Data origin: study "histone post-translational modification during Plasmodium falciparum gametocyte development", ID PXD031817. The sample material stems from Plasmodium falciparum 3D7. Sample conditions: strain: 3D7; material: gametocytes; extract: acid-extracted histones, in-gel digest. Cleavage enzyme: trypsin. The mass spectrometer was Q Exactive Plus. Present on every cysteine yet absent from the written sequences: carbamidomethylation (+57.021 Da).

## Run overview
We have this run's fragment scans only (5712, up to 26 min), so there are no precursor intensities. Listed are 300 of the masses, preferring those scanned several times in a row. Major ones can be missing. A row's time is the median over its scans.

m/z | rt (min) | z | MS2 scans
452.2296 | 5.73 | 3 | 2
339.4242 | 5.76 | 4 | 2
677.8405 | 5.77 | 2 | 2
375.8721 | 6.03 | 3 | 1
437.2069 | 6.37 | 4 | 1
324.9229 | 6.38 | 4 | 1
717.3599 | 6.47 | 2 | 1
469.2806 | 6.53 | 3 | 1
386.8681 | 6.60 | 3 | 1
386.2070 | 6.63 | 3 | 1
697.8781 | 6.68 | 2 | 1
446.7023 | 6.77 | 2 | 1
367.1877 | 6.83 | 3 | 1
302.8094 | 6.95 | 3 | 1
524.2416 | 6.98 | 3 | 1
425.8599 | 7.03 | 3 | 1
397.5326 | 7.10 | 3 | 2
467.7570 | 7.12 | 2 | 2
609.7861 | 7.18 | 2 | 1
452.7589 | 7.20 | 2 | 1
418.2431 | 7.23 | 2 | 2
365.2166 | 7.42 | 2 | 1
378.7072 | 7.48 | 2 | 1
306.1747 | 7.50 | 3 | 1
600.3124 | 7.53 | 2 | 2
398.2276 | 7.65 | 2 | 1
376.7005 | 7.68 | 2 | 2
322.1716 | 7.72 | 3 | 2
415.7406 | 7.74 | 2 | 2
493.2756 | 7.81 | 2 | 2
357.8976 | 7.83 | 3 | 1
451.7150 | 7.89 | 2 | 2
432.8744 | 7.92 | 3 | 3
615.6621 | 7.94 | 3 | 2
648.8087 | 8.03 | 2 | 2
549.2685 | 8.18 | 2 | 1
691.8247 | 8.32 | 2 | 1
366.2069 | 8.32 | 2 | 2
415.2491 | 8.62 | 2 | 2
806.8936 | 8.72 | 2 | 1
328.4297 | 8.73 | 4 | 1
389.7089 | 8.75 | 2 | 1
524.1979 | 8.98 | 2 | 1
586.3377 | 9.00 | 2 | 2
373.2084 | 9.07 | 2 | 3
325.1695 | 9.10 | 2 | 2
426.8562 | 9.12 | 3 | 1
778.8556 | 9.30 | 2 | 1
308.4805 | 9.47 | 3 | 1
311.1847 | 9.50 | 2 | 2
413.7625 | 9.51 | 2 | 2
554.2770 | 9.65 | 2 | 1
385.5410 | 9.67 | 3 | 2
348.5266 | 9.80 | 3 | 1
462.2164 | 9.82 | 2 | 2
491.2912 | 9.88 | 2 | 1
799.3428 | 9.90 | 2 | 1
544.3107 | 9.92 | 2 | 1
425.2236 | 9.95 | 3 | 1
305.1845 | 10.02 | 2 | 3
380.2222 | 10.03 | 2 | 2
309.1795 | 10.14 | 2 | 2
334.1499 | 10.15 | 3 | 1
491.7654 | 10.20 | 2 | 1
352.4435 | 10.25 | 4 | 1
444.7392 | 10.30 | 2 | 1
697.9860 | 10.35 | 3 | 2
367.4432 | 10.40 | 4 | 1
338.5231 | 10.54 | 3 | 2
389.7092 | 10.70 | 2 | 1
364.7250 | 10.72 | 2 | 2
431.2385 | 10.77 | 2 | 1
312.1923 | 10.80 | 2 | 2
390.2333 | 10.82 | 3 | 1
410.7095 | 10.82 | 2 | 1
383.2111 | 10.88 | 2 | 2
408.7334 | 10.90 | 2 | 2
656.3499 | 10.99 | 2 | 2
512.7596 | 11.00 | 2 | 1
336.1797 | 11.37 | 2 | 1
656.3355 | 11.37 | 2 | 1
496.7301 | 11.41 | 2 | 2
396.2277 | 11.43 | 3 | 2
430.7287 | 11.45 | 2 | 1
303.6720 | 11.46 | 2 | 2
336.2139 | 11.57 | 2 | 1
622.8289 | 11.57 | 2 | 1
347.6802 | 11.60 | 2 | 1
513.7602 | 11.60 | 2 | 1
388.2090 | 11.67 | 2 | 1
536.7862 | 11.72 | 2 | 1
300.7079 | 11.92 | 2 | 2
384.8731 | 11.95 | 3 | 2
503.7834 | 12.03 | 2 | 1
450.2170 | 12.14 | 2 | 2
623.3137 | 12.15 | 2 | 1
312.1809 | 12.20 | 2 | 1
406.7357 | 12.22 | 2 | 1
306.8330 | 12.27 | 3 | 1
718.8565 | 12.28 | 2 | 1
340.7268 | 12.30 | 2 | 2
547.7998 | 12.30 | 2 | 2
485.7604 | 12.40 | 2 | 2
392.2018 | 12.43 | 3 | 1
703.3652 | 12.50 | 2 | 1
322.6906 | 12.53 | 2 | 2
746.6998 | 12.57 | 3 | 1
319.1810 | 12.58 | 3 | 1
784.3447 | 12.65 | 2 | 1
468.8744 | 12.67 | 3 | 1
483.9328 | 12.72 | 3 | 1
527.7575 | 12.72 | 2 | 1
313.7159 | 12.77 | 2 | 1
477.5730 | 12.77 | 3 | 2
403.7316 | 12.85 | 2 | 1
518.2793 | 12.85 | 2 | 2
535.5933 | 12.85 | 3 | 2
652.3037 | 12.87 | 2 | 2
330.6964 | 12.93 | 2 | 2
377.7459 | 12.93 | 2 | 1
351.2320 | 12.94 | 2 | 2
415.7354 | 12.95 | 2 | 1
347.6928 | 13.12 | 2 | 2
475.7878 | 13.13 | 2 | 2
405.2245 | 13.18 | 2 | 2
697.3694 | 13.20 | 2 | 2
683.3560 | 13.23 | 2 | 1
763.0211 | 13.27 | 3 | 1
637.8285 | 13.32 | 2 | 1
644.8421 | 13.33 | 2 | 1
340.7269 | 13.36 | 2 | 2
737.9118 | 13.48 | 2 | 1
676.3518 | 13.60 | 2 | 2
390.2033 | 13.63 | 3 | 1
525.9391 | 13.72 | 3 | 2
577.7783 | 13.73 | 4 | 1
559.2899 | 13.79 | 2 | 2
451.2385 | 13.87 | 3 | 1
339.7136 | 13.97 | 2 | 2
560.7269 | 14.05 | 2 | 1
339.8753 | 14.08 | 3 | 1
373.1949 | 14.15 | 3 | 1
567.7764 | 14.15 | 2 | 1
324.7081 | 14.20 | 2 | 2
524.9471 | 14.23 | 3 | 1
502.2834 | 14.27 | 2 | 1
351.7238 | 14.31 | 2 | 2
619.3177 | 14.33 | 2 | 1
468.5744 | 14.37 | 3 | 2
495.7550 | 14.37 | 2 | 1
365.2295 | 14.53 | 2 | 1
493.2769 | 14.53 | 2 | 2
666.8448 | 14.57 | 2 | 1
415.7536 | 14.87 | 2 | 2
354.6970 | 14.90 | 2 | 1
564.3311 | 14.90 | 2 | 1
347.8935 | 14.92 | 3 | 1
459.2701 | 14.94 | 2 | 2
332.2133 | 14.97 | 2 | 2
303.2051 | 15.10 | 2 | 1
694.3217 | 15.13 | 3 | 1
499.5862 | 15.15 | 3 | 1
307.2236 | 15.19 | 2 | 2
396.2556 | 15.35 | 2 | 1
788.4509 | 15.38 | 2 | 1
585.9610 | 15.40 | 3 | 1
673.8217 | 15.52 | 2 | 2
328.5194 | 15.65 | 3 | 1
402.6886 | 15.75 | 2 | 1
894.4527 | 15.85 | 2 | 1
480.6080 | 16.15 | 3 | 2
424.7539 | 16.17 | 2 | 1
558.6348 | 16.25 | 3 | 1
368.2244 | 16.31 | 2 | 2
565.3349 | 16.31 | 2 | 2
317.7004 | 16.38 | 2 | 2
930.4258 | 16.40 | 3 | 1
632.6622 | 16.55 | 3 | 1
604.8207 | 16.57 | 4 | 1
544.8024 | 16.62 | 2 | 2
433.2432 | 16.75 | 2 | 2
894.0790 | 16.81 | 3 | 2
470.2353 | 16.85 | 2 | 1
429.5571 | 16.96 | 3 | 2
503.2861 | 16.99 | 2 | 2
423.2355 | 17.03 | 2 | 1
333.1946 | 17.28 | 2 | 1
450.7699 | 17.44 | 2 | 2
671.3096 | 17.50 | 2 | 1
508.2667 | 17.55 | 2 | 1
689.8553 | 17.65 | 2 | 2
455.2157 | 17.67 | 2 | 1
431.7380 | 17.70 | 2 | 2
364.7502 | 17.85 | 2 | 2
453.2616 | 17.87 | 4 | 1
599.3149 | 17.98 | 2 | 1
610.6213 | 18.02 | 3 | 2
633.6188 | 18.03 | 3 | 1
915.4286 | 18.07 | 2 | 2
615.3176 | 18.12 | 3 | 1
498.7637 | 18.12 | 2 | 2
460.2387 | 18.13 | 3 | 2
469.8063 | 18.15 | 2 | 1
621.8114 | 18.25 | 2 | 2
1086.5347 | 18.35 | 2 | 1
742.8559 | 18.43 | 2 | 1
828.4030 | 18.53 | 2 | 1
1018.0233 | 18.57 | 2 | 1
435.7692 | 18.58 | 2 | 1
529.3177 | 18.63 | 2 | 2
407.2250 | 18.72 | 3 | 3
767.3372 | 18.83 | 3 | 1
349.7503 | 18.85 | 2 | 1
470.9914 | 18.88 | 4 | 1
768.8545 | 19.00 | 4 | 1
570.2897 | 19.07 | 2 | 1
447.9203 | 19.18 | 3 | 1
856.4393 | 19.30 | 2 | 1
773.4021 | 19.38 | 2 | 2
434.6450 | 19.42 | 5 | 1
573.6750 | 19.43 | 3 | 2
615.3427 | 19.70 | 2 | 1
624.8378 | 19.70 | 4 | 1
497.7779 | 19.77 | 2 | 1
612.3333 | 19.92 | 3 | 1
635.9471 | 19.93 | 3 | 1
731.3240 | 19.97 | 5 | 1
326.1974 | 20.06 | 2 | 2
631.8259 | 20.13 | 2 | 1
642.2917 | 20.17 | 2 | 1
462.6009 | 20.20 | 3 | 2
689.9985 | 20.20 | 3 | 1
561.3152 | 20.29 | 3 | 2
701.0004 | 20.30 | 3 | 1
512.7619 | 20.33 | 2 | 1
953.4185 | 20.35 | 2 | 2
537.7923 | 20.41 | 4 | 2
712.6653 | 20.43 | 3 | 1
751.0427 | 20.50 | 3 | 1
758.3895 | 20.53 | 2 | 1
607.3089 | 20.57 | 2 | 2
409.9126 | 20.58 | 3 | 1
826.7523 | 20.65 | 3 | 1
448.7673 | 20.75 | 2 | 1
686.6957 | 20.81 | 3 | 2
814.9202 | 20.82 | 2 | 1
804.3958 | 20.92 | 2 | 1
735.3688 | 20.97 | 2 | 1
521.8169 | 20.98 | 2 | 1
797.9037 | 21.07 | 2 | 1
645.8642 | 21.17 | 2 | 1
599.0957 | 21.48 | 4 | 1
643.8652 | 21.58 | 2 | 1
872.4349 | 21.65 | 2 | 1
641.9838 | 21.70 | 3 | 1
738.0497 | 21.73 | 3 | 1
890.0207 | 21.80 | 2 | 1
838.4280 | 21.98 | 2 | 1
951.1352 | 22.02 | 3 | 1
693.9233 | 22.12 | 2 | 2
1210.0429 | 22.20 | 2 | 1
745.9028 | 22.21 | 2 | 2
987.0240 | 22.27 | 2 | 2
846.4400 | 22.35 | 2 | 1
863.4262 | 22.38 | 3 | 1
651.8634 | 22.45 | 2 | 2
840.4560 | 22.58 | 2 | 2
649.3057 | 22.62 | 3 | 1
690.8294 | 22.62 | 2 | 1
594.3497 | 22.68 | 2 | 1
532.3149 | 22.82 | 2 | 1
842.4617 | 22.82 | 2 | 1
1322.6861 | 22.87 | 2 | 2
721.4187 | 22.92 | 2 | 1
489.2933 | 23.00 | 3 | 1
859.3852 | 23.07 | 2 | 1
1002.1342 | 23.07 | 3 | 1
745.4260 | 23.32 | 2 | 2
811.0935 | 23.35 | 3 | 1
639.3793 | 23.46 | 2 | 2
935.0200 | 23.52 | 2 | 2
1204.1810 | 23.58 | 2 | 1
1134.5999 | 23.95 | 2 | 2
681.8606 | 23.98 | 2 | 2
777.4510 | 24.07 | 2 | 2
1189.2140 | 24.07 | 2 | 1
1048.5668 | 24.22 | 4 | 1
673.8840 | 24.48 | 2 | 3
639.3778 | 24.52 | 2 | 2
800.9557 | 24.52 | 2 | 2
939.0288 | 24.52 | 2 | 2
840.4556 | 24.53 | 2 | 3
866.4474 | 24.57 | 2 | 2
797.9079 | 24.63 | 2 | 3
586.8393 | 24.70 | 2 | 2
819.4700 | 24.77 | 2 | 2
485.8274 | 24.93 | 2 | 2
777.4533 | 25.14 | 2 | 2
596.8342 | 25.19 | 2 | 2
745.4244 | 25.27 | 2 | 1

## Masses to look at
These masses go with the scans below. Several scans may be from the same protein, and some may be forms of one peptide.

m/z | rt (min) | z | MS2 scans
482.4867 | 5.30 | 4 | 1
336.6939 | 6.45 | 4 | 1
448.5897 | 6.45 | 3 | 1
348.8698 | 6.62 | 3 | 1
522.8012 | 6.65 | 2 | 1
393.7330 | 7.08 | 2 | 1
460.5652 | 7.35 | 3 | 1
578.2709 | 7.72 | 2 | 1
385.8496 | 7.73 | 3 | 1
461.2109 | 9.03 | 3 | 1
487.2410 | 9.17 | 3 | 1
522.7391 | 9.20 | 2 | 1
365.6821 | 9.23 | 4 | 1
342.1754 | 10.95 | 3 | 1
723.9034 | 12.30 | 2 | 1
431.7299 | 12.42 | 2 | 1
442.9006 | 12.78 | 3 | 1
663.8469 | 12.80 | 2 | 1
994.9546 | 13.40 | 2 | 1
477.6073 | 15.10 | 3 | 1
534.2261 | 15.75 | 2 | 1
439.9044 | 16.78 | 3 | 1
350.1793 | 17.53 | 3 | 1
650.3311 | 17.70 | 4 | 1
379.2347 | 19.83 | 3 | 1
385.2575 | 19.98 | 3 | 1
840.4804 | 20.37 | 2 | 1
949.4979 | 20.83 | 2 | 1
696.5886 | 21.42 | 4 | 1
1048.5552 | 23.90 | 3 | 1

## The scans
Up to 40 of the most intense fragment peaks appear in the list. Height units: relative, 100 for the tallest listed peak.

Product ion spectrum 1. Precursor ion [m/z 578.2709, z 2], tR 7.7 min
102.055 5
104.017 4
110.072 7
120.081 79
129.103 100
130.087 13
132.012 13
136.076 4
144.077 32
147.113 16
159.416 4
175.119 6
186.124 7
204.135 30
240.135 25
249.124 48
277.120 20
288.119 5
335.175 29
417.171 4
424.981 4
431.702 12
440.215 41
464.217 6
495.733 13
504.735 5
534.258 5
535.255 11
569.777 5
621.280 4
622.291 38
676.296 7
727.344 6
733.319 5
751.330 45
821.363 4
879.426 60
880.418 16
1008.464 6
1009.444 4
Best hit: FEKESAEMGK (prob. 0.99)
Peak assignments:
  129.103 y1-H2O
  120.081 F immonium
  879.426 y8
  249.124 a2
  751.330 y7
  440.215 y8^2+
  622.291 y6
  204.135 y2
  335.175 y3
  277.120 b2
  147.113 y1
  495.733 y9-H2O^2+
  130.087 y1-NH3
  431.702 y8-NH3^2+
  535.255 y5
  186.124 y2-H2O
  464.217 y4
  1008.464 y9
  288.119 ESA internal
  504.735 y9^2+
  534.258 b4
  102.055 E immonium
  733.319 y7-H2O
  821.363 b7
  1009.444 b9
  621.280 b5

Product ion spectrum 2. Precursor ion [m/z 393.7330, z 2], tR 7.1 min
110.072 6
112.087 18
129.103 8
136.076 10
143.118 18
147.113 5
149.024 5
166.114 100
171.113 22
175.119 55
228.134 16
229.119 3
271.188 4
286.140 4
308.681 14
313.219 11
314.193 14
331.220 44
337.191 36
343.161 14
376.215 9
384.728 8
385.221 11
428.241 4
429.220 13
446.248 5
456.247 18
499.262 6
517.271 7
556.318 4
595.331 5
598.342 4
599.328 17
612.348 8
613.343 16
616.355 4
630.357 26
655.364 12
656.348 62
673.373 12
Best hit: LGGIDRR (prob. 0.99)
Peak assignments:
  656.348 y6-NH3
  175.119 y1
  331.220 y2
  337.191 y6^2+
  171.113 b2
  143.118 a2
  112.087 R-NH3 immonium
  456.247 b5
  599.328 y5-NH3
  228.134 b3
  343.161 GGID internal
  314.193 y2-NH3
  308.681 y5^2+
  429.220 y3-NH3
  655.364 y6-H2O
  673.373 y6
  385.221 parent-NH3^2+
  384.728 parent-H2O^2+
  612.348 b6
  446.248 y3
  428.241 y3-H2O
  286.140 GID internal
  616.355 y5
  598.342 y5-H2O
  229.119 ID internal

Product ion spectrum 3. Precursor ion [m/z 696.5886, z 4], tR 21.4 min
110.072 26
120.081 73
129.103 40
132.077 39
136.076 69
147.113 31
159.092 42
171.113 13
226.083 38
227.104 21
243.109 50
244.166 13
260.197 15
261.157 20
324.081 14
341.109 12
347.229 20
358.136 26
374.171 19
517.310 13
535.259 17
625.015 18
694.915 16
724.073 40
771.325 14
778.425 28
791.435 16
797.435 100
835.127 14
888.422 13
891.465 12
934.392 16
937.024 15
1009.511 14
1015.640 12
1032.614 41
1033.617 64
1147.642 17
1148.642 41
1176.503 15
Best hit: WFHHISSLPEFILNQYDEEHNK (prob. 0.90)
Peak assignments:
  120.081 F immonium
  136.076 Y immonium
  159.092 W immonium
  129.103 y1-H2O
  147.113 y1
  110.072 H immonium
  227.104 b3-H2O^2+
  261.157 y2
  374.171 PEF internal
  934.392 y7
  1176.503 y9
  771.325 y6
  888.422 y14^2+

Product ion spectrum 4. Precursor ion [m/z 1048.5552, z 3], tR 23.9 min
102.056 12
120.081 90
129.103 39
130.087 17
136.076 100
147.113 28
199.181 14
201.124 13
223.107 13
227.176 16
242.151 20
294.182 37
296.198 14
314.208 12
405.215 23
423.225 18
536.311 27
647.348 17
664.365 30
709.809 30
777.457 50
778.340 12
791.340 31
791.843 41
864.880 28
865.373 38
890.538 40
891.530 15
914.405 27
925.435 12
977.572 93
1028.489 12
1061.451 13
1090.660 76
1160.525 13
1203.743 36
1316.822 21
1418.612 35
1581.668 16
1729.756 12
Best hit: SYNEFYKEVEEYFVILISILQLEFK (prob. 0.90)
Peak assignments:
  136.076 Y immonium
  977.572 y8
  120.081 F immonium
  1090.660 y9
  777.457 y6
  791.843 b12^2+ M+1
  890.538 y7
  129.103 y1-H2O
  294.182 y2
  1203.743 y10
  1418.612 b11
  791.340 b12^2+
  664.365 y5
  709.809 b11^2+
  864.880 b13^2+
  147.113 y1
  914.405 b14^2+
  536.311 y4
  405.215 y3-H2O
  1316.822 y11
  242.151 LQ internal
  423.225 y3
  647.348 y5-NH3
  130.087 y1-NH3
  227.176 IL internal
  1581.668 b12
  296.198 LIS-H2O internal
  199.181 IL-CO internal
  201.124 IS internal
  1160.525 b9
  223.107 a2
  1061.451 b8
  314.208 LIS internal
  102.056 E immonium

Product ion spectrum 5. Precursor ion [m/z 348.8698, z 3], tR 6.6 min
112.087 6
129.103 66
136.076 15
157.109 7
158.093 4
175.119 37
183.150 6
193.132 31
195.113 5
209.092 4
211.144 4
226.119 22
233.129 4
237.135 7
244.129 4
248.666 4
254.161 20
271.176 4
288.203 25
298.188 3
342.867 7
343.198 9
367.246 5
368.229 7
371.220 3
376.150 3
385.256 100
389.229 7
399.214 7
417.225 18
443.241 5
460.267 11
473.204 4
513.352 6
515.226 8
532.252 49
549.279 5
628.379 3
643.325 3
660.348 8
Best hit: RPYDKPLR (prob. 0.99)
Peak assignments:
  385.256 y3
  532.252 b4
  175.119 y1
  193.132 y3^2+
  288.203 y2
  254.161 b2
  417.225 b3
  136.076 Y immonium
  343.198 parent-NH3^3+
  660.348 b5
  515.226 b4-NH3
  368.229 y3-NH3
  157.109 y1-H2O
  399.214 b3-H2O
  342.867 parent-H2O^3+
  389.229 a3
  237.135 b2-NH3
  183.150 PL-CO internal
  513.352 y4
  112.087 R-NH3 immonium
  367.246 y3-H2O
  271.176 y2-NH3
  211.144 PL internal
  248.666 y4-NH3^2+
  158.093 y1-NH3
  244.129 DK internal
  376.150 PYD internal
  628.379 y5
  643.325 b5-NH3

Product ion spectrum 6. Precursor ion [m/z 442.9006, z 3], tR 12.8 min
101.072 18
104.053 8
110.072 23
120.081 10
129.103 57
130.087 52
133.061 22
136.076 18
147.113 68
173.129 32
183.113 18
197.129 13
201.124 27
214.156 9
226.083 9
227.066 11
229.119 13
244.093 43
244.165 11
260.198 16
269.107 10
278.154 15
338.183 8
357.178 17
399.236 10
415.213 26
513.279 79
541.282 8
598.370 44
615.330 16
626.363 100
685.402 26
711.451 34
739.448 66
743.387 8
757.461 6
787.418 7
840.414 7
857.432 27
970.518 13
Best hit: IDQINQTVHMK (prob. 0.99)
Peak assignments:
  147.113 y1
  129.103 y1-H2O
  130.087 y1-NH3
  201.124 a2
  857.432 y7
  415.213 y3
  110.072 H immonium
  101.072 Q immonium
  357.178 b3
  615.330 y5
  278.154 y2
  229.119 b2
  970.518 y8
  743.387 y6
  541.282 y9-NH3^2+
  338.183 TVH internal
  104.053 M immonium

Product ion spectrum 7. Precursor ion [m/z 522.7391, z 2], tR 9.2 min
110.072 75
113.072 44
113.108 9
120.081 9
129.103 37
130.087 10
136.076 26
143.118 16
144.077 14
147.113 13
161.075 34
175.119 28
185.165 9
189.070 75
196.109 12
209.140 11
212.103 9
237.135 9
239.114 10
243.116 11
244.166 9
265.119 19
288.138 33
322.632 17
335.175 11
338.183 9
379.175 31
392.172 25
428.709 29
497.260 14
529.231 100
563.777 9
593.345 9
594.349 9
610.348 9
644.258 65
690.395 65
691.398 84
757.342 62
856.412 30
Best hit: GMVLDHGCR (prob. 0.99)
Peak assignments:
  529.231 y4
  110.072 H immonium
  189.070 b2
  644.258 y5
  757.342 y6
  161.075 a2
  288.138 b3
  379.175 y6^2+
  856.412 y7
  428.709 y7^2+
  175.119 y1
  392.172 y3
  265.119 y4^2+
  322.632 y5^2+

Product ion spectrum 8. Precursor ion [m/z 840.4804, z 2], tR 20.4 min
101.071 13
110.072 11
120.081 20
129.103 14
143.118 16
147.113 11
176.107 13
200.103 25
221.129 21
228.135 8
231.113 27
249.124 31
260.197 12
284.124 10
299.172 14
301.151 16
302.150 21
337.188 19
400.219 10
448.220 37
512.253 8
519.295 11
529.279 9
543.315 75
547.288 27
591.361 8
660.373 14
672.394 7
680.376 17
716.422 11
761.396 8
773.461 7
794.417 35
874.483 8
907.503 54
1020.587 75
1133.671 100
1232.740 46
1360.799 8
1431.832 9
Best hit: FTAQVIILNHPGEIK (prob. 0.99)
Peak assignments:
  1133.671 y10
  543.315 y5
  1020.587 y9
  907.503 y8
  1232.740 y11
  448.220 b4
  794.417 y7
  249.124 b2
  547.288 b5
  231.113 b2-H2O
  200.103 AQ internal
  302.150 b3-H2O
  221.129 a2
  120.081 F immonium
  680.376 y6
  301.151 TAQ internal
  129.103 y1-H2O
  299.172 AQV internal
  660.373 b6
  101.071 Q immonium
  260.197 y2
  716.422 y13^2+
  147.113 y1
  519.295 a5
  110.072 H immonium
  400.219 TAQV internal
  284.124 PGE internal
  1431.832 y13
  529.279 b5-H2O
  228.135 QV internal
  1360.799 y12
  672.394 y12-NH3^2+
  773.461 b7

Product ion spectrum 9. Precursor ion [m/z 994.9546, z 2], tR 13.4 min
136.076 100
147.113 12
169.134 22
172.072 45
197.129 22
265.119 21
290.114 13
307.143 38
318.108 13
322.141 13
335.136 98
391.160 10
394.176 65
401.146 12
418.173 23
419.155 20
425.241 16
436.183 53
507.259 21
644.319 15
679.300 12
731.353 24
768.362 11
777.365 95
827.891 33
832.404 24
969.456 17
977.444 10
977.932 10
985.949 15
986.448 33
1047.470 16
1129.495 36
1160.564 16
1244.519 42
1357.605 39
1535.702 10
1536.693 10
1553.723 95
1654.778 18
Best hit: NGYTPVLDCHTSHISCK (prob. 0.99)
Peak assignments:
  136.076 Y immonium
  335.136 b3
  777.365 y13^2+
  1553.723 y13
  394.176 y3
  436.183 b4
  172.072 b2
  1244.519 y10
  1357.605 y11
  307.143 y2
  1129.495 y9
  827.891 y14^2+
  986.448 parent-NH3^2+
  731.353 y6
  832.404 y7
  418.173 b4-H2O
  169.134 PV-CO internal
  197.129 PV internal
  507.259 y4
  265.119 YT internal
  419.155 b4-NH3
  1654.778 y14
  969.456 y8
  425.241 PVLD internal
  644.319 y5
  985.949 parent-H2O^2+
  318.108 b3-NH3
  322.141 GYT internal
  290.114 y2-NH3
  147.113 y1
  679.300 y11^2+
  768.362 y13-H2O^2+
  1536.693 y13-NH3
  1535.702 y13-H2O

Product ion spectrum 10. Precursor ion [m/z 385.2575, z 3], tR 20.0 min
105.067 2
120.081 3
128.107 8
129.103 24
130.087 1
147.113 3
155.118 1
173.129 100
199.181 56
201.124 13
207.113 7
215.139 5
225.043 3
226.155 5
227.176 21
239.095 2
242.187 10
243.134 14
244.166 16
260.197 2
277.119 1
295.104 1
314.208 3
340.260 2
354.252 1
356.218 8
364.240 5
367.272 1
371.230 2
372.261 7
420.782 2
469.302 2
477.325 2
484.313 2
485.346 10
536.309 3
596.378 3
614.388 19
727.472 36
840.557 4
Best hit: SILIIEIKPK (prob. 0.99)
Peak assignments:
  173.129 a2
  199.181 IL-CO internal
  727.472 y6
  129.103 y1-H2O
  227.176 IL internal
  614.388 y5
  244.166 y2
  243.134 IE internal
  201.124 b2
  485.346 y4
  242.187 IK internal
  356.218 IIE internal
  372.261 y3
  226.155 y2-H2O
  215.139 IE-CO internal
  364.240 y6^2+
  840.557 y7
  596.378 y5-H2O
  314.208 b3
  147.113 y1
  469.302 LIIE internal
  477.325 y8^2+
  371.230 EIK internal
  420.782 y7^2+
  340.260 ILI internal
  484.313 IEIK internal
  354.252 y3-H2O
  130.087 y1-NH3

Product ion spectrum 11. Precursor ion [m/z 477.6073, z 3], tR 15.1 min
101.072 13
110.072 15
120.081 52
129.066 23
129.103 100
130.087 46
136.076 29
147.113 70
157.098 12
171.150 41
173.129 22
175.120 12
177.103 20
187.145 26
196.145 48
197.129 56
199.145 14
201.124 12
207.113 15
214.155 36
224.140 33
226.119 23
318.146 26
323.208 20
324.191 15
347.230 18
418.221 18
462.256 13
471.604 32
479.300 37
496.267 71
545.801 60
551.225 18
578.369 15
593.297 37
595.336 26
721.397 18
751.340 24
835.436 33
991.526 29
Best hit: QIVVGVNKMDTVK (prob. 0.99)
Peak assignments:
  129.103 y1-H2O
  496.267 y9^2+
  147.113 y1
  545.801 y10^2+
  130.087 y1-NH3
  171.150 VV-CO internal
  479.300 b5-H2O
  593.297 y5
  214.155 a2
  835.436 y7
  224.140 b2-H2O
  471.604 parent-H2O^3+
  991.526 y9
  595.336 y11^2+
  173.129 TV-CO internal
  323.208 b3-H2O
  418.221 y7^2+
  721.397 y6
  347.230 y3
  578.369 b6-H2O
  324.191 b3-NH3
  199.145 VV internal
  101.072 a1
  462.256 y4
  157.098 VG internal
  201.124 TV internal

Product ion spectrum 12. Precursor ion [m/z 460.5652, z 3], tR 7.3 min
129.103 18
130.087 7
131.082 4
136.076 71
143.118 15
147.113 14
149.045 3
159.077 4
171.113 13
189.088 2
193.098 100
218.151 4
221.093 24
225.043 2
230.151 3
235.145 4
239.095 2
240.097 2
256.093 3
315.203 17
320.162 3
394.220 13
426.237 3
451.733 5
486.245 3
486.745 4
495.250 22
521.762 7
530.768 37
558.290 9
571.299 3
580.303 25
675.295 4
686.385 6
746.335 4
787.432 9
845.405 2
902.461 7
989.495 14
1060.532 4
Best hit: GYVASDTKNEPAK (prob. 0.99)
Peak assignments:
  193.098 a2
  136.076 Y immonium
  530.768 y10^2+
  580.303 y11^2+
  221.093 b2
  495.250 y9^2+
  129.103 y1-H2O
  315.203 y3
  143.118 VA-CO internal
  147.113 y1
  989.495 y9
  394.220 y7^2+
  171.113 VA internal
  787.432 y7
  558.290 y5
  521.762 y10-H2O^2+
  902.461 y8
  130.087 y1-NH3
  686.385 y6
  451.733 y8^2+
  131.082 AS-CO internal
  218.151 y2
  159.077 AS internal
  1060.532 y10
  320.162 b3
  571.299 y11-H2O^2+
  486.245 y9-H2O^2+
  426.237 y4-H2O
  230.151 TK internal

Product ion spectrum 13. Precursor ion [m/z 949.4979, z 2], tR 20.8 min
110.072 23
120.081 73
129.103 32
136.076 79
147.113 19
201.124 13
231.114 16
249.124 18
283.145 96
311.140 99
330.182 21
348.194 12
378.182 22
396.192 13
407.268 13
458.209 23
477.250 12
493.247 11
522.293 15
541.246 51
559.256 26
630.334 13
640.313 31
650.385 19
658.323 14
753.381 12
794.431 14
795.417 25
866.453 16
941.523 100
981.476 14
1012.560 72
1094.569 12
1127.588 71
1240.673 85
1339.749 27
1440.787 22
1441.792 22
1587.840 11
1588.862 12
Best hit: YFFTVIDAPGHKDFIK (prob. 0.99)
Peak assignments:
  941.523 y8
  311.140 b2
  283.145 a2
  1240.673 y11
  136.076 Y immonium
  120.081 F immonium
  1012.560 y9
  1127.588 y10
  541.246 b4-H2O
  129.103 y1-H2O
  640.313 b5-H2O
  1339.749 y12
  559.256 b4
  458.209 b3
  110.072 H immonium
  1441.792 y13 M+1
  378.182 FFT-H2O internal
  1440.787 y13
  330.182 FTV-H2O internal
  147.113 y1
  650.385 y5
  249.124 FT internal
  231.114 FT-H2O internal
  522.293 y4
  658.323 b5
  794.431 y14^2+
  201.124 TV internal
  396.192 FFT internal
  630.334 a5
  407.268 y3
  348.194 FTV internal

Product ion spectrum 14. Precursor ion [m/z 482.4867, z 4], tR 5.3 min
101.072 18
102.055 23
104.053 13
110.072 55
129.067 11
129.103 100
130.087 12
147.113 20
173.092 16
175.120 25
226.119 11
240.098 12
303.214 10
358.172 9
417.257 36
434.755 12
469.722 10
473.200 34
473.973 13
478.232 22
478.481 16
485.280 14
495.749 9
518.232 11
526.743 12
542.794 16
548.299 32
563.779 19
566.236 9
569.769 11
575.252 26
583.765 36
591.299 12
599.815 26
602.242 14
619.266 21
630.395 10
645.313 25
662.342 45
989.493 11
Best hit: KAEQENTHNNVNMNKR (prob. 0.99)
Peak assignments:
  110.072 H immonium
  662.342 y5
  417.257 y3
  583.765 b10^2+
  473.200 QENT internal
  548.299 y4
  575.252 b10-NH3^2+
  645.313 y5-NH3
  175.120 y1
  102.055 E immonium
  478.232 parent-NH3^4+
  563.779 y9^2+
  101.072 Q immonium
  478.481 parent-NH3^4+ M+1
  104.053 M immonium
  526.743 b9^2+
  518.232 b9-NH3^2+
  989.493 y8
  303.214 y2
  469.722 b8^2+

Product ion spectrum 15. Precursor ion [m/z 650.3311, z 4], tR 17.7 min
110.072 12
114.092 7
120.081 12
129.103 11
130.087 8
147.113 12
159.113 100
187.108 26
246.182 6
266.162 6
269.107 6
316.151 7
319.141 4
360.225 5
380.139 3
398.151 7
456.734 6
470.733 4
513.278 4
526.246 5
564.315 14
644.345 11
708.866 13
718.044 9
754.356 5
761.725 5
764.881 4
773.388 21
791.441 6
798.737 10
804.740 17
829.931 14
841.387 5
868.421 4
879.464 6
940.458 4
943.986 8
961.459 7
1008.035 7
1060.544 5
Best hit: SVEMHKEVLEEARPGDNIGFNVK (prob. 0.99)
Peak assignments:
  159.113 a2
  187.108 b2
  773.388 y14^2+
  804.740 y21^3+
  564.315 y5
  829.931 y15^2+
  708.866 y13^2+
  110.072 H immonium
  120.081 F immonium
  147.113 y1
  129.103 y1-H2O
  644.345 y12^2+
  718.044 y19^3+
  943.986 y17^2+
  130.087 y1-NH3
  316.151 b3
  398.151 EMH internal
  1008.035 y18^2+
  961.459 b17^2+
  269.107 MH internal
  266.162 HK internal
  246.182 y2
  879.464 y16^2+
  791.441 y7
  761.725 y20^3+
  1060.544 y10
  841.387 b7
  360.225 y3
  526.246 EMHK internal
  940.458 b8
  319.141 GFN internal
  470.733 b8^2+
  764.881 y14-NH3^2+
  380.139 EMH-H2O internal

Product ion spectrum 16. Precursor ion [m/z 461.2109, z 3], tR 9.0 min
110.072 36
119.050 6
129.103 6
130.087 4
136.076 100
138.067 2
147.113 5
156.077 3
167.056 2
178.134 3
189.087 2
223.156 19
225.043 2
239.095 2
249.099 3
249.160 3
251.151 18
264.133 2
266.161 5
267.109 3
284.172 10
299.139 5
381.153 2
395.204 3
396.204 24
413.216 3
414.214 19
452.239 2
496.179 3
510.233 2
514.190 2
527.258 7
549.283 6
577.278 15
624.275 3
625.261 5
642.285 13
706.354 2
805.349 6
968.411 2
Best hit: HIYYYDNEHK (prob. 0.99)
Peak assignments:
  136.076 Y immonium
  110.072 H immonium
  396.204 b3-H2O
  414.214 b3
  223.156 a2
  251.151 b2
  577.278 b4
  642.285 y5
  284.172 y2
  527.258 y4
  549.283 a4
  129.103 y1-H2O
  805.349 y6
  147.113 y1
  266.161 y2-H2O
  625.261 y5-NH3
  130.087 y1-NH3
  496.179 DNEH internal
  395.204 y3-H2O
  267.109 EH internal
  624.275 y5-H2O
  413.216 y3
  249.099 EH-H2O internal
  264.133 y4^2+
  381.153 NEH internal
  510.233 y4-NH3
  968.411 y7

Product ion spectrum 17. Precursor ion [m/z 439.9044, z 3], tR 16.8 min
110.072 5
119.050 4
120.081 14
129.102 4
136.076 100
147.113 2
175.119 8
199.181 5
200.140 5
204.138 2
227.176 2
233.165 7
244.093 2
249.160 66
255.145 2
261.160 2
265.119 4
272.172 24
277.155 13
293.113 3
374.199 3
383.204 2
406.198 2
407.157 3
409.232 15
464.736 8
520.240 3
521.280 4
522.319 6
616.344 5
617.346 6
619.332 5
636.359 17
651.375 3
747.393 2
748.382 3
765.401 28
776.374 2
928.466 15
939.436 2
Best hit: YILYENIHPR (prob. 0.99)
Peak assignments:
  136.076 Y immonium
  249.160 a2
  765.401 y6
  272.172 y2
  636.359 y5
  928.466 y7
  409.232 y3
  277.155 b2
  175.119 y1
  464.736 y7^2+
  522.319 y4
  199.181 IL-CO internal
  619.332 y5-NH3
  110.072 H immonium
  265.119 YE-CO internal
  521.280 y8^2+
  293.113 YE internal
  748.382 y6-NH3
  374.199 y6-H2O^2+
  520.240 LYEN internal
  407.157 YEN internal
  227.176 IL internal
  383.204 y6^2+
  244.093 EN internal
  747.393 y6-H2O
  406.198 LYE internal
  255.145 y2-NH3

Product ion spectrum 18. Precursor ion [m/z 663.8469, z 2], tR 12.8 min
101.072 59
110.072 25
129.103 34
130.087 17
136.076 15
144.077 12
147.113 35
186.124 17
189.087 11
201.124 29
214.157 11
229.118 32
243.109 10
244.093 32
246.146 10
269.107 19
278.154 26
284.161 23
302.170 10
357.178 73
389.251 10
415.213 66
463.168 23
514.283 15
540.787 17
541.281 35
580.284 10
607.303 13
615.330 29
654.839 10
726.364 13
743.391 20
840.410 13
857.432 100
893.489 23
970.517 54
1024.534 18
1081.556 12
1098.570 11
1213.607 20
The same neutral mass as scan 6, at another charge and at about the same time. Recurring here: that scan's b3, y1, y2, y3, y5, y6, y7 and y8.
Best hit: IDQINQTVHMK (prob. 0.99)
Peak assignments:
  857.432 y7
  357.178 b3
  415.213 y3
  101.072 Q immonium
  970.517 y8
  147.113 y1
  541.281 y9-NH3^2+
  129.103 y1-H2O
  229.118 b2
  244.093 DQ internal
  201.124 a2
  615.330 y5
  278.154 y2
  110.072 H immonium
  1213.607 y10
  743.391 y6
  269.107 HM internal
  540.787 y9-H2O^2+
  130.087 y1-NH3
  514.283 y4
  607.303 y10^2+
  726.364 y6-NH3
  840.410 y7-NH3
  1081.556 y9-NH3
  1098.570 y9
  654.839 parent-H2O^2+
  243.109 NQ internal

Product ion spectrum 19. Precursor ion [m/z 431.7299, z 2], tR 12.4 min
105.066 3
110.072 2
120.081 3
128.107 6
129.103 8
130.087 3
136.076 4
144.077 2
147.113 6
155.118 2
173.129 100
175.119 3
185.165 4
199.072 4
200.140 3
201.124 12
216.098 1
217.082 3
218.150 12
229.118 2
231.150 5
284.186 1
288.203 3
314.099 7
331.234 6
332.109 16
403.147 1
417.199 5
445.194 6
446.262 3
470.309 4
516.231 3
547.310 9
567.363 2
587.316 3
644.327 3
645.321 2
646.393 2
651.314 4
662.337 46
Best hit: SIDTDIAK (prob. 0.99)
Peak assignments:
  173.129 a2
  662.337 y6
  332.109 DTD internal
  218.150 y2
  201.124 b2
  547.310 y5
  129.103 y1-H2O
  314.099 DTD-H2O internal
  147.113 y1
  331.234 y3
  445.194 IDTD internal
  417.199 b4
  199.072 DT-H2O internal
  200.140 y2-H2O
  130.087 y1-NH3
  644.327 y6-H2O
  446.262 y4
  217.082 DT internal
  229.118 ID internal

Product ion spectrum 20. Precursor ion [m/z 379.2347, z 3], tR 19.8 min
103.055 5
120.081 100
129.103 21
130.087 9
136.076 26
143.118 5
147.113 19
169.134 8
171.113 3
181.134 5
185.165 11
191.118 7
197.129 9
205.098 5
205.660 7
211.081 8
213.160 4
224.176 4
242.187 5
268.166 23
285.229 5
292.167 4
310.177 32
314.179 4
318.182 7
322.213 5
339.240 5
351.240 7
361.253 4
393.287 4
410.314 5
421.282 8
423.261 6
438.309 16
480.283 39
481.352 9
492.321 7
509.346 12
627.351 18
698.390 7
Best hit: KLPVAFGLYK (prob. 0.99)
Peak assignments:
  120.081 F immonium
  480.283 y4
  310.177 y2
  136.076 Y immonium
  268.166 PVA internal
  129.103 y1-H2O
  147.113 y1
  627.351 y5
  438.309 b4
  509.346 b5
  130.087 y1-NH3
  481.352 a5
  197.129 PV internal
  169.134 PV-CO internal
  421.282 b4-NH3
  492.321 b5-NH3
  318.182 VAF internal
  698.390 y6
  423.261 y3
  143.118 VA-CO internal
  339.240 b3
  410.314 a4
  242.187 b2
  322.213 b3-NH3
  205.098 FG internal
  292.167 y2-H2O
  314.179 y5^2+
  224.176 b2-H2O
  171.113 VA internal

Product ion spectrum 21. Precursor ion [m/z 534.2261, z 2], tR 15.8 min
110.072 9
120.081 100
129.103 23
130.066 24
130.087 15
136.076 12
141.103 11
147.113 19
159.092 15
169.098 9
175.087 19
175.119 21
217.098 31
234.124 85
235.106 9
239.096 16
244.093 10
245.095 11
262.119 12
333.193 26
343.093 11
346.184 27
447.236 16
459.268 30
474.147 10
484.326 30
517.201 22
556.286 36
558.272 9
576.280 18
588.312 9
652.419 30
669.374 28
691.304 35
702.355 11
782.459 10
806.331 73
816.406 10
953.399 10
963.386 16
Best hit: NFDDENWK (prob. 0.99)
Peak assignments:
  120.081 F immonium
  234.124 a2
  806.331 y6
  691.304 y5
  333.193 y2
  129.103 y1-H2O
  147.113 y1
  576.280 y4
  447.236 y3
  159.092 W immonium
  130.087 y1-NH3
  262.119 b2
  245.095 b2-NH3
  244.093 EN internal
  474.147 DDEN internal
  953.399 y7
  558.272 y4-H2O
Another precursor seems to contribute: NGRVEILNNELGNR, 3+, precursor 533.29. Ions: y1 175.119, y3 346.184, y4 459.268, b5 556.286, y5 588.312, b6 669.374, y6 702.355, b7 782.459

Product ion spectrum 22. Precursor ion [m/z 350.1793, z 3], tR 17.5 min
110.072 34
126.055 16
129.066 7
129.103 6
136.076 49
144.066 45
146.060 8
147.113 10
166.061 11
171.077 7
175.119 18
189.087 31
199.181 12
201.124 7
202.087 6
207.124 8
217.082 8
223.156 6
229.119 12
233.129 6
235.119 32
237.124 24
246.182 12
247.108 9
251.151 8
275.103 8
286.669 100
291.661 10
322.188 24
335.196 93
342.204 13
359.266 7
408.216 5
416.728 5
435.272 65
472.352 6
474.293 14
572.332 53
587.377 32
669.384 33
Best hit: DTYPHLFR (prob. 0.99)
Peak assignments:
  286.669 y4^2+
  335.196 y5^2+
  435.272 y3
  572.332 y4
  136.076 Y immonium
  110.072 H immonium
  669.384 y5
  235.119 PH internal
  189.087 a2
  322.188 y2
  175.119 y1
  207.124 PH-CO internal
  251.151 HL internal
  217.082 b2
  223.156 HL-CO internal
  416.728 y6^2+
  408.216 y6-NH3^2+

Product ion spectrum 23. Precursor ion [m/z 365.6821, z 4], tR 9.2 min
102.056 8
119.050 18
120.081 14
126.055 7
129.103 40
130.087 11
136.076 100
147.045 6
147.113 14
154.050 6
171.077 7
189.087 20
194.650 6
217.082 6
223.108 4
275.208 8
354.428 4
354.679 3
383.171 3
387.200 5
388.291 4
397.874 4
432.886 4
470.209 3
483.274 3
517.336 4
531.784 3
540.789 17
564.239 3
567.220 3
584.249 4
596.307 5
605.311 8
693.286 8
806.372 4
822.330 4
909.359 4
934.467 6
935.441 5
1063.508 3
Best hit: YSEDRYEEIKK (prob. 0.99)
Peak assignments:
  136.076 Y immonium
  129.103 y1-H2O
  189.087 SE-CO internal
  540.789 y8^2+
  147.113 y1
  130.087 y1-NH3
  102.056 E immonium
  605.311 y9^2+
  275.208 y2
  194.650 y3^2+
  217.082 SE internal
  596.307 y9-H2O^2+
  432.886 y10^3+
  517.336 y4
  223.108 a2
  584.249 b9-H2O^2+
  388.291 y3
  483.274 y7^2+
  531.784 y8-H2O^2+
  564.239 EDRY internal

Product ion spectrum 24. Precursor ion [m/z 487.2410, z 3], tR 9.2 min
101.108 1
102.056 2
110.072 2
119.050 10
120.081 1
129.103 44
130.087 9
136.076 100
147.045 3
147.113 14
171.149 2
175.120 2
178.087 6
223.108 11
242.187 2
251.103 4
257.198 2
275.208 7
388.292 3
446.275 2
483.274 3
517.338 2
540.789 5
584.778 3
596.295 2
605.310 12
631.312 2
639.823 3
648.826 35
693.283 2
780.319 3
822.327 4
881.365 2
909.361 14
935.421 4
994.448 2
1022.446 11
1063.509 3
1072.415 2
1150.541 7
The same neutral mass as scan 23, at another charge and at about the same time. Recurring here: that scan's y1, y2, y3, y4, y7^2+, y8^2+ and y9^2+.
Best hit: YSEDRYEEIKK (prob. 0.99)
Peak assignments:
  136.076 Y immonium
  129.103 y1-H2O
  648.826 y10^2+
  147.113 y1
  605.310 y9^2+
  223.108 a2
  130.087 y1-NH3
  275.208 y2
  540.789 y8^2+
  251.103 b2
  388.292 y3
  639.823 y10-H2O^2+
  483.274 y7^2+
  242.187 IK internal
  257.198 y2-H2O
  102.056 E immonium
  1072.415 b8
  517.338 y4
  101.108 K immonium

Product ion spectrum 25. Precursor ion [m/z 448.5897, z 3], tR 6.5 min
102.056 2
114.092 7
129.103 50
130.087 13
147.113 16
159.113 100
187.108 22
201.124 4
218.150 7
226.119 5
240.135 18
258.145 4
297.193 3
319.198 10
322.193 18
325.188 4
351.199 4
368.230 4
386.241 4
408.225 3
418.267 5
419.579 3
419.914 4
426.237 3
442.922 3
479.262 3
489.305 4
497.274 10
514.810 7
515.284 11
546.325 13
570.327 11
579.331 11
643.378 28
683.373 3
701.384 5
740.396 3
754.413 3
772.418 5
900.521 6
Best hit: SVEKKEPGAVTAK (prob. 0.99)
Peak assignments:
  159.113 a2
  129.103 y1-H2O
  643.378 y7
  187.108 b2
  240.135 EK-H2O internal
  322.193 y7^2+
  147.113 y1
  546.325 y6
  130.087 y1-NH3
  570.327 y11-H2O^2+
  579.331 y11^2+
  515.284 EKKE internal
  497.274 PGAVTA internal
  319.198 y3
  218.150 y2
  514.810 y10^2+
  900.521 y9
  772.418 y8
  418.267 y4
  701.384 b6
  226.119 PGA internal
  325.188 PGAV internal
  351.199 b6^2+
  201.124 y2-NH3
  419.914 y12^3+ M+1
  368.230 EKK-H2O internal
  489.305 y5
  258.145 EK internal
  386.241 EKK internal
  754.413 y8-H2O
  419.579 y12^3+
  426.237 b4-H2O
  683.373 b6-H2O
  102.056 E immonium

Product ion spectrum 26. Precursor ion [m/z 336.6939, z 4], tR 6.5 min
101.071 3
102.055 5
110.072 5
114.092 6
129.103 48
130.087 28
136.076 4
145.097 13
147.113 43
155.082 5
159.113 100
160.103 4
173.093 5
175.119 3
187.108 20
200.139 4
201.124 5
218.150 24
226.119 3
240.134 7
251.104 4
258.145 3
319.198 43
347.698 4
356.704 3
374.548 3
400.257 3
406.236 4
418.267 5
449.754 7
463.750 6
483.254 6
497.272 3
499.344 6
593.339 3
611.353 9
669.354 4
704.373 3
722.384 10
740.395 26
Same neutral mass as scan 25, in a different charge state and at about the same time. The peaks in common include that scan's b2, y1, y2, y3 and y4.
Best hit: SVEKKEPGAVTAK (prob. 0.90)
Peak assignments:
  159.113 a2
  129.103 y1-H2O
  319.198 y3
  147.113 y1
  130.087 y1-NH3
  218.150 y2
  187.108 b2
  145.097 TA-CO internal
  240.134 EK-H2O internal
  463.750 b9^2+
  173.093 TA internal
  155.082 PG internal
  418.267 y4
  102.055 E immonium
  201.124 y2-NH3
  200.139 y2-H2O
  160.103 y3^2+
  226.119 PGA internal
  400.257 y4-H2O
  258.145 EK internal
  497.272 PGAVTA internal

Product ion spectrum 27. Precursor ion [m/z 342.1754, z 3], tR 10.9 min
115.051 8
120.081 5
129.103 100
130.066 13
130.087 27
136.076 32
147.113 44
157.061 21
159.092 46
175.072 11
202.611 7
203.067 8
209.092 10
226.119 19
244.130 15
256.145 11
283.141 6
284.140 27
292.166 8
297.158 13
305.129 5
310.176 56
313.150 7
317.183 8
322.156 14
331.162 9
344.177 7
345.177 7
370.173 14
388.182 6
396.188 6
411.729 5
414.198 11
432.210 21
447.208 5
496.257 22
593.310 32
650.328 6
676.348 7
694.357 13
Best hit: SDKTPWYK (prob. 0.99)
Peak assignments:
  129.103 y1-H2O
  310.176 y2
  159.092 W immonium
  147.113 y1
  136.076 Y immonium
  593.310 y4
  284.140 PW internal
  130.087 y1-NH3
  496.257 y3
  432.210 b4
  244.130 DK internal
  297.158 y4^2+
  694.357 y5
  256.145 PW-CO internal
  414.198 b4-H2O
  175.072 a2
  331.162 b3
  203.067 b2
  292.166 y2-H2O
  345.177 DKT internal
  313.150 b3-H2O
  676.348 y5-H2O
  411.729 y6^2+

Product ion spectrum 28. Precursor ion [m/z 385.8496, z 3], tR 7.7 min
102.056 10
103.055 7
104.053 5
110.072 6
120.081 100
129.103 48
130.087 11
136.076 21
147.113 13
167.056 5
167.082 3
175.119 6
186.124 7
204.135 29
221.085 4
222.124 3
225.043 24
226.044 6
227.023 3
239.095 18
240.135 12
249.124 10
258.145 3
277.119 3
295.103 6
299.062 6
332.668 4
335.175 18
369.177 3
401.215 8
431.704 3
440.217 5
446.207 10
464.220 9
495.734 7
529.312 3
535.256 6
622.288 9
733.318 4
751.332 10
Same neutral mass as scan 1, at another charge and at about the same time. Shared peaks include that scan's y1, y2, y3, y4, y5, y6, y7 and y8^2+.
Best hit: FEKESAEMGK (prob. 0.99)
Peak assignments:
  120.081 F immonium
  129.103 y1-H2O
  204.135 y2
  335.175 y3
  147.113 y1
  240.135 EK-H2O internal
  130.087 y1-NH3
  751.332 y7
  446.207 y4-H2O
  102.056 E immonium
  249.124 a2
  464.220 y4
  622.288 y6
  495.734 y9-H2O^2+
  186.124 y2-H2O
  535.256 y5
  104.053 M immonium
  440.217 y8^2+
  733.318 y7-H2O
  277.119 b2
  431.704 y8-NH3^2+
  258.145 EK internal

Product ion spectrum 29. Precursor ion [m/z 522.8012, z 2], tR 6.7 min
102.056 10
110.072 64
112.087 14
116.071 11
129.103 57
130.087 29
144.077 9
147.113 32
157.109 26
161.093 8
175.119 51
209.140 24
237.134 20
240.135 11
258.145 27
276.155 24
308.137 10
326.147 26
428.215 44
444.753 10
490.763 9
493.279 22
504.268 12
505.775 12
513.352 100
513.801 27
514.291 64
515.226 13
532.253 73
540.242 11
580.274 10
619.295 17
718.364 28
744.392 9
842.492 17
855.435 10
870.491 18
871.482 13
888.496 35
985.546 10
The same neutral mass as scan 5, in a different charge state and at about the same time. Shared peaks include scan 5's b4, y1 and y4.
Best hit: RPYDKPLR (prob. 0.90)
Peak assignments:
  513.352 y4
  532.253 b4
  514.291 parent-NH3^2+
  175.119 y1
  888.496 y7
  513.801 parent-H2O^2+
  157.109 y1-H2O
  237.134 b2-NH3
  870.491 b7
  842.492 a7
  112.087 R-NH3 immonium
  515.226 b4-NH3
  444.753 y7^2+

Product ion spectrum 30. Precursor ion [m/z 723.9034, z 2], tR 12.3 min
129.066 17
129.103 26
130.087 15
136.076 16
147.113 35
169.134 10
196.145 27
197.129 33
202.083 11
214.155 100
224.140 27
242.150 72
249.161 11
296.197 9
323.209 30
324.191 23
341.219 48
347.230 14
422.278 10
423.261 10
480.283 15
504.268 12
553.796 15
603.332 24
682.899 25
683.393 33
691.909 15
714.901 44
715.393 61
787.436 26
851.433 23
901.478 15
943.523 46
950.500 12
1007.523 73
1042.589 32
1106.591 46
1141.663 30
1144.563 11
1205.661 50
Relative to scan 11, this peptide measures about 15.99 Da heavier. The peaks in common include that scan's y1 and y3. Shifted by that mass, divided by the ion's charge: that scan's y7 to 851.433, y9 to 1007.523, y9^2+ to 504.268, y10^2+ to 553.796, y11^2+ to 603.332.
Best hit: QIVVGVNKM(ox)DTVK (prob. 0.99)
Peak assignments:
  214.155 a2
  1007.523 y9
  242.150 b2
  715.393 parent-NH3^2+
  1205.661 y11
  341.219 b3
  1106.591 y10
  943.523 y9-CH4SO
  714.901 parent-H2O^2+
  147.113 y1
  1042.589 y10-CH4SO
  323.209 b3-H2O
  1141.663 y11-CH4SO
  224.140 b2-H2O
  787.436 y7-CH4SO
  129.103 y1-H2O
  603.332 y11^2+
  324.191 b3-NH3
  851.433 y7
  691.909 parent-CH4SO^2+
  130.087 y1-NH3
  553.796 y10^2+
  480.283 b5-NH3
  347.230 y3
  950.500 y8
  504.268 y9^2+
  423.261 b4-NH3
  422.278 b4-H2O

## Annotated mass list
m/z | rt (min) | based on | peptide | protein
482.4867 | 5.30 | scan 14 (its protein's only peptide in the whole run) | KAEQENTHNNVNMNKR | mRNA-binding protein PUF1 (Q8I3S3) (rests on one peptide)
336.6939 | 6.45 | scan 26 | SVEKKEPGAVTAK | Elongation factor 1-alpha (Q8I0P6)
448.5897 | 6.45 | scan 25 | SVEKKEPGAVTAK | Elongation factor 1-alpha (Q8I0P6)
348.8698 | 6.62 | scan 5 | RPYDKPLR | Elongation factor 1-alpha (Q8I0P6)
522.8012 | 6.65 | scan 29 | RPYDKPLR | Elongation factor 1-alpha (Q8I0P6)
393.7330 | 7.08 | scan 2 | LGGIDRR | Elongation factor 1-alpha (Q8I0P6)
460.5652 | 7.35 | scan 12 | GYVASDTKNEPAK | Elongation factor 1-alpha (Q8I0P6)
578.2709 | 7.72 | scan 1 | FEKESAEMGK | Elongation factor 1-alpha (Q8I0P6)
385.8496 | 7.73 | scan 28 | FEKESAEMGK | Elongation factor 1-alpha (Q8I0P6)
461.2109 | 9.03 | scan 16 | HIYYYDNEHK | Eukaryotic translation initiation factor 3 subunit M (Q8I1Q5)
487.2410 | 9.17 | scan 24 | YSEDRYEEIKK | Elongation factor 1-alpha (Q8I0P6)
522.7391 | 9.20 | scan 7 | GMVLDHGCR | T-complex protein 1 subunit zeta (C6KST5)
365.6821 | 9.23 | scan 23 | YSEDRYEEIKK | Elongation factor 1-alpha (Q8I0P6)
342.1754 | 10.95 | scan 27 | SDKTPWYK | Elongation factor 1-alpha (Q8I0P6)
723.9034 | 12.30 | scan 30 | QIVVGVNKM(ox)DTVK | Elongation factor 1-alpha (Q8I0P6)
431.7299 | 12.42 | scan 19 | SIDTDIAK | Elongation factor 1-beta (Q8I320)
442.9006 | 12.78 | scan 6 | IDQINQTVHMK | Eukaryotic translation initiation factor 3 subunit M (Q8I1Q5)
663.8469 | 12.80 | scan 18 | IDQINQTVHMK | Eukaryotic translation initiation factor 3 subunit M (Q8I1Q5)
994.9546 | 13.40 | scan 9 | NGYTPVLDCHTSHISCK | Elongation factor 1-alpha (Q8I0P6)
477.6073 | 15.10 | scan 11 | QIVVGVNKMDTVK | Elongation factor 1-alpha (Q8I0P6)
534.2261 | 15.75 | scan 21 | NFDDENWK | Eukaryotic translation initiation factor 3 subunit M (Q8I1Q5)
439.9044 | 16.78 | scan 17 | YILYENIHPR | T-complex protein 1 subunit zeta (C6KST5)
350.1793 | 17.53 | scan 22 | DTYPHLFR | Elongation factor 1-beta (Q8I320)
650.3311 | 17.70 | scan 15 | SVEMHKEVLEEARPGDNIGFNVK | Elongation factor 1-alpha (Q8I0P6)
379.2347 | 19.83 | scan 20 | KLPVAFGLYK | Elongation factor 1-beta (Q8I320)
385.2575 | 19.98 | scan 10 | SILIIEIKPK | Elongation factor 1-beta (Q8I320)
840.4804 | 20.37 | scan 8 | FTAQVIILNHPGEIK | Elongation factor 1-alpha (Q8I0P6)
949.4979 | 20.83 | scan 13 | YFFTVIDAPGHKDFIK | Elongation factor 1-alpha (Q8I0P6)
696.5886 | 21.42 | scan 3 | WFHHISSLPEFILNQYDEEHNK | Elongation factor 1-beta (Q8I320)
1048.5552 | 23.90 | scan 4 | SYNEFYKEVEEYFVILISILQLEFK | Eukaryotic translation initiation factor 3 subunit M (Q8I1Q5)

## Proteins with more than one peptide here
- Scans 1, 2, 5, 8, 9, 11, 12, 13, 15, 23, 24, 25, 26, 27, 28, 29 and 30: 12 peptides of Elongation factor 1-alpha (PF3D7_1357000, Q8I0P6). These scans cover residues 31-37, 42-51, 85-100, 147-170, 203-210, 226-233, 277-299, 309-321, 326-357 and 426-438 of its 443 residues.
- Scans 3, 10, 19, 20 and 22: 5 peptides of Elongation factor 1-beta (PF3D7_0913200, Q8I320). These scans cover residues 52-81, 154-171 and 193-202 of its 276 residues.
- Scans 4, 6, 16, 18 and 21: 4 peptides of Eukaryotic translation initiation factor 3 subunit M (PF3D7_0418200, Q8I1Q5). These scans cover residues 98-122, 234-243, 381-391 and 397-404 of its 429 residues.
- Scans 7 and 17: 2 peptides of T-complex protein 1 subunit zeta (PF3D7_0608700, C6KST5). These scans cover residues 108-117 and 213-221 of its 543 residues.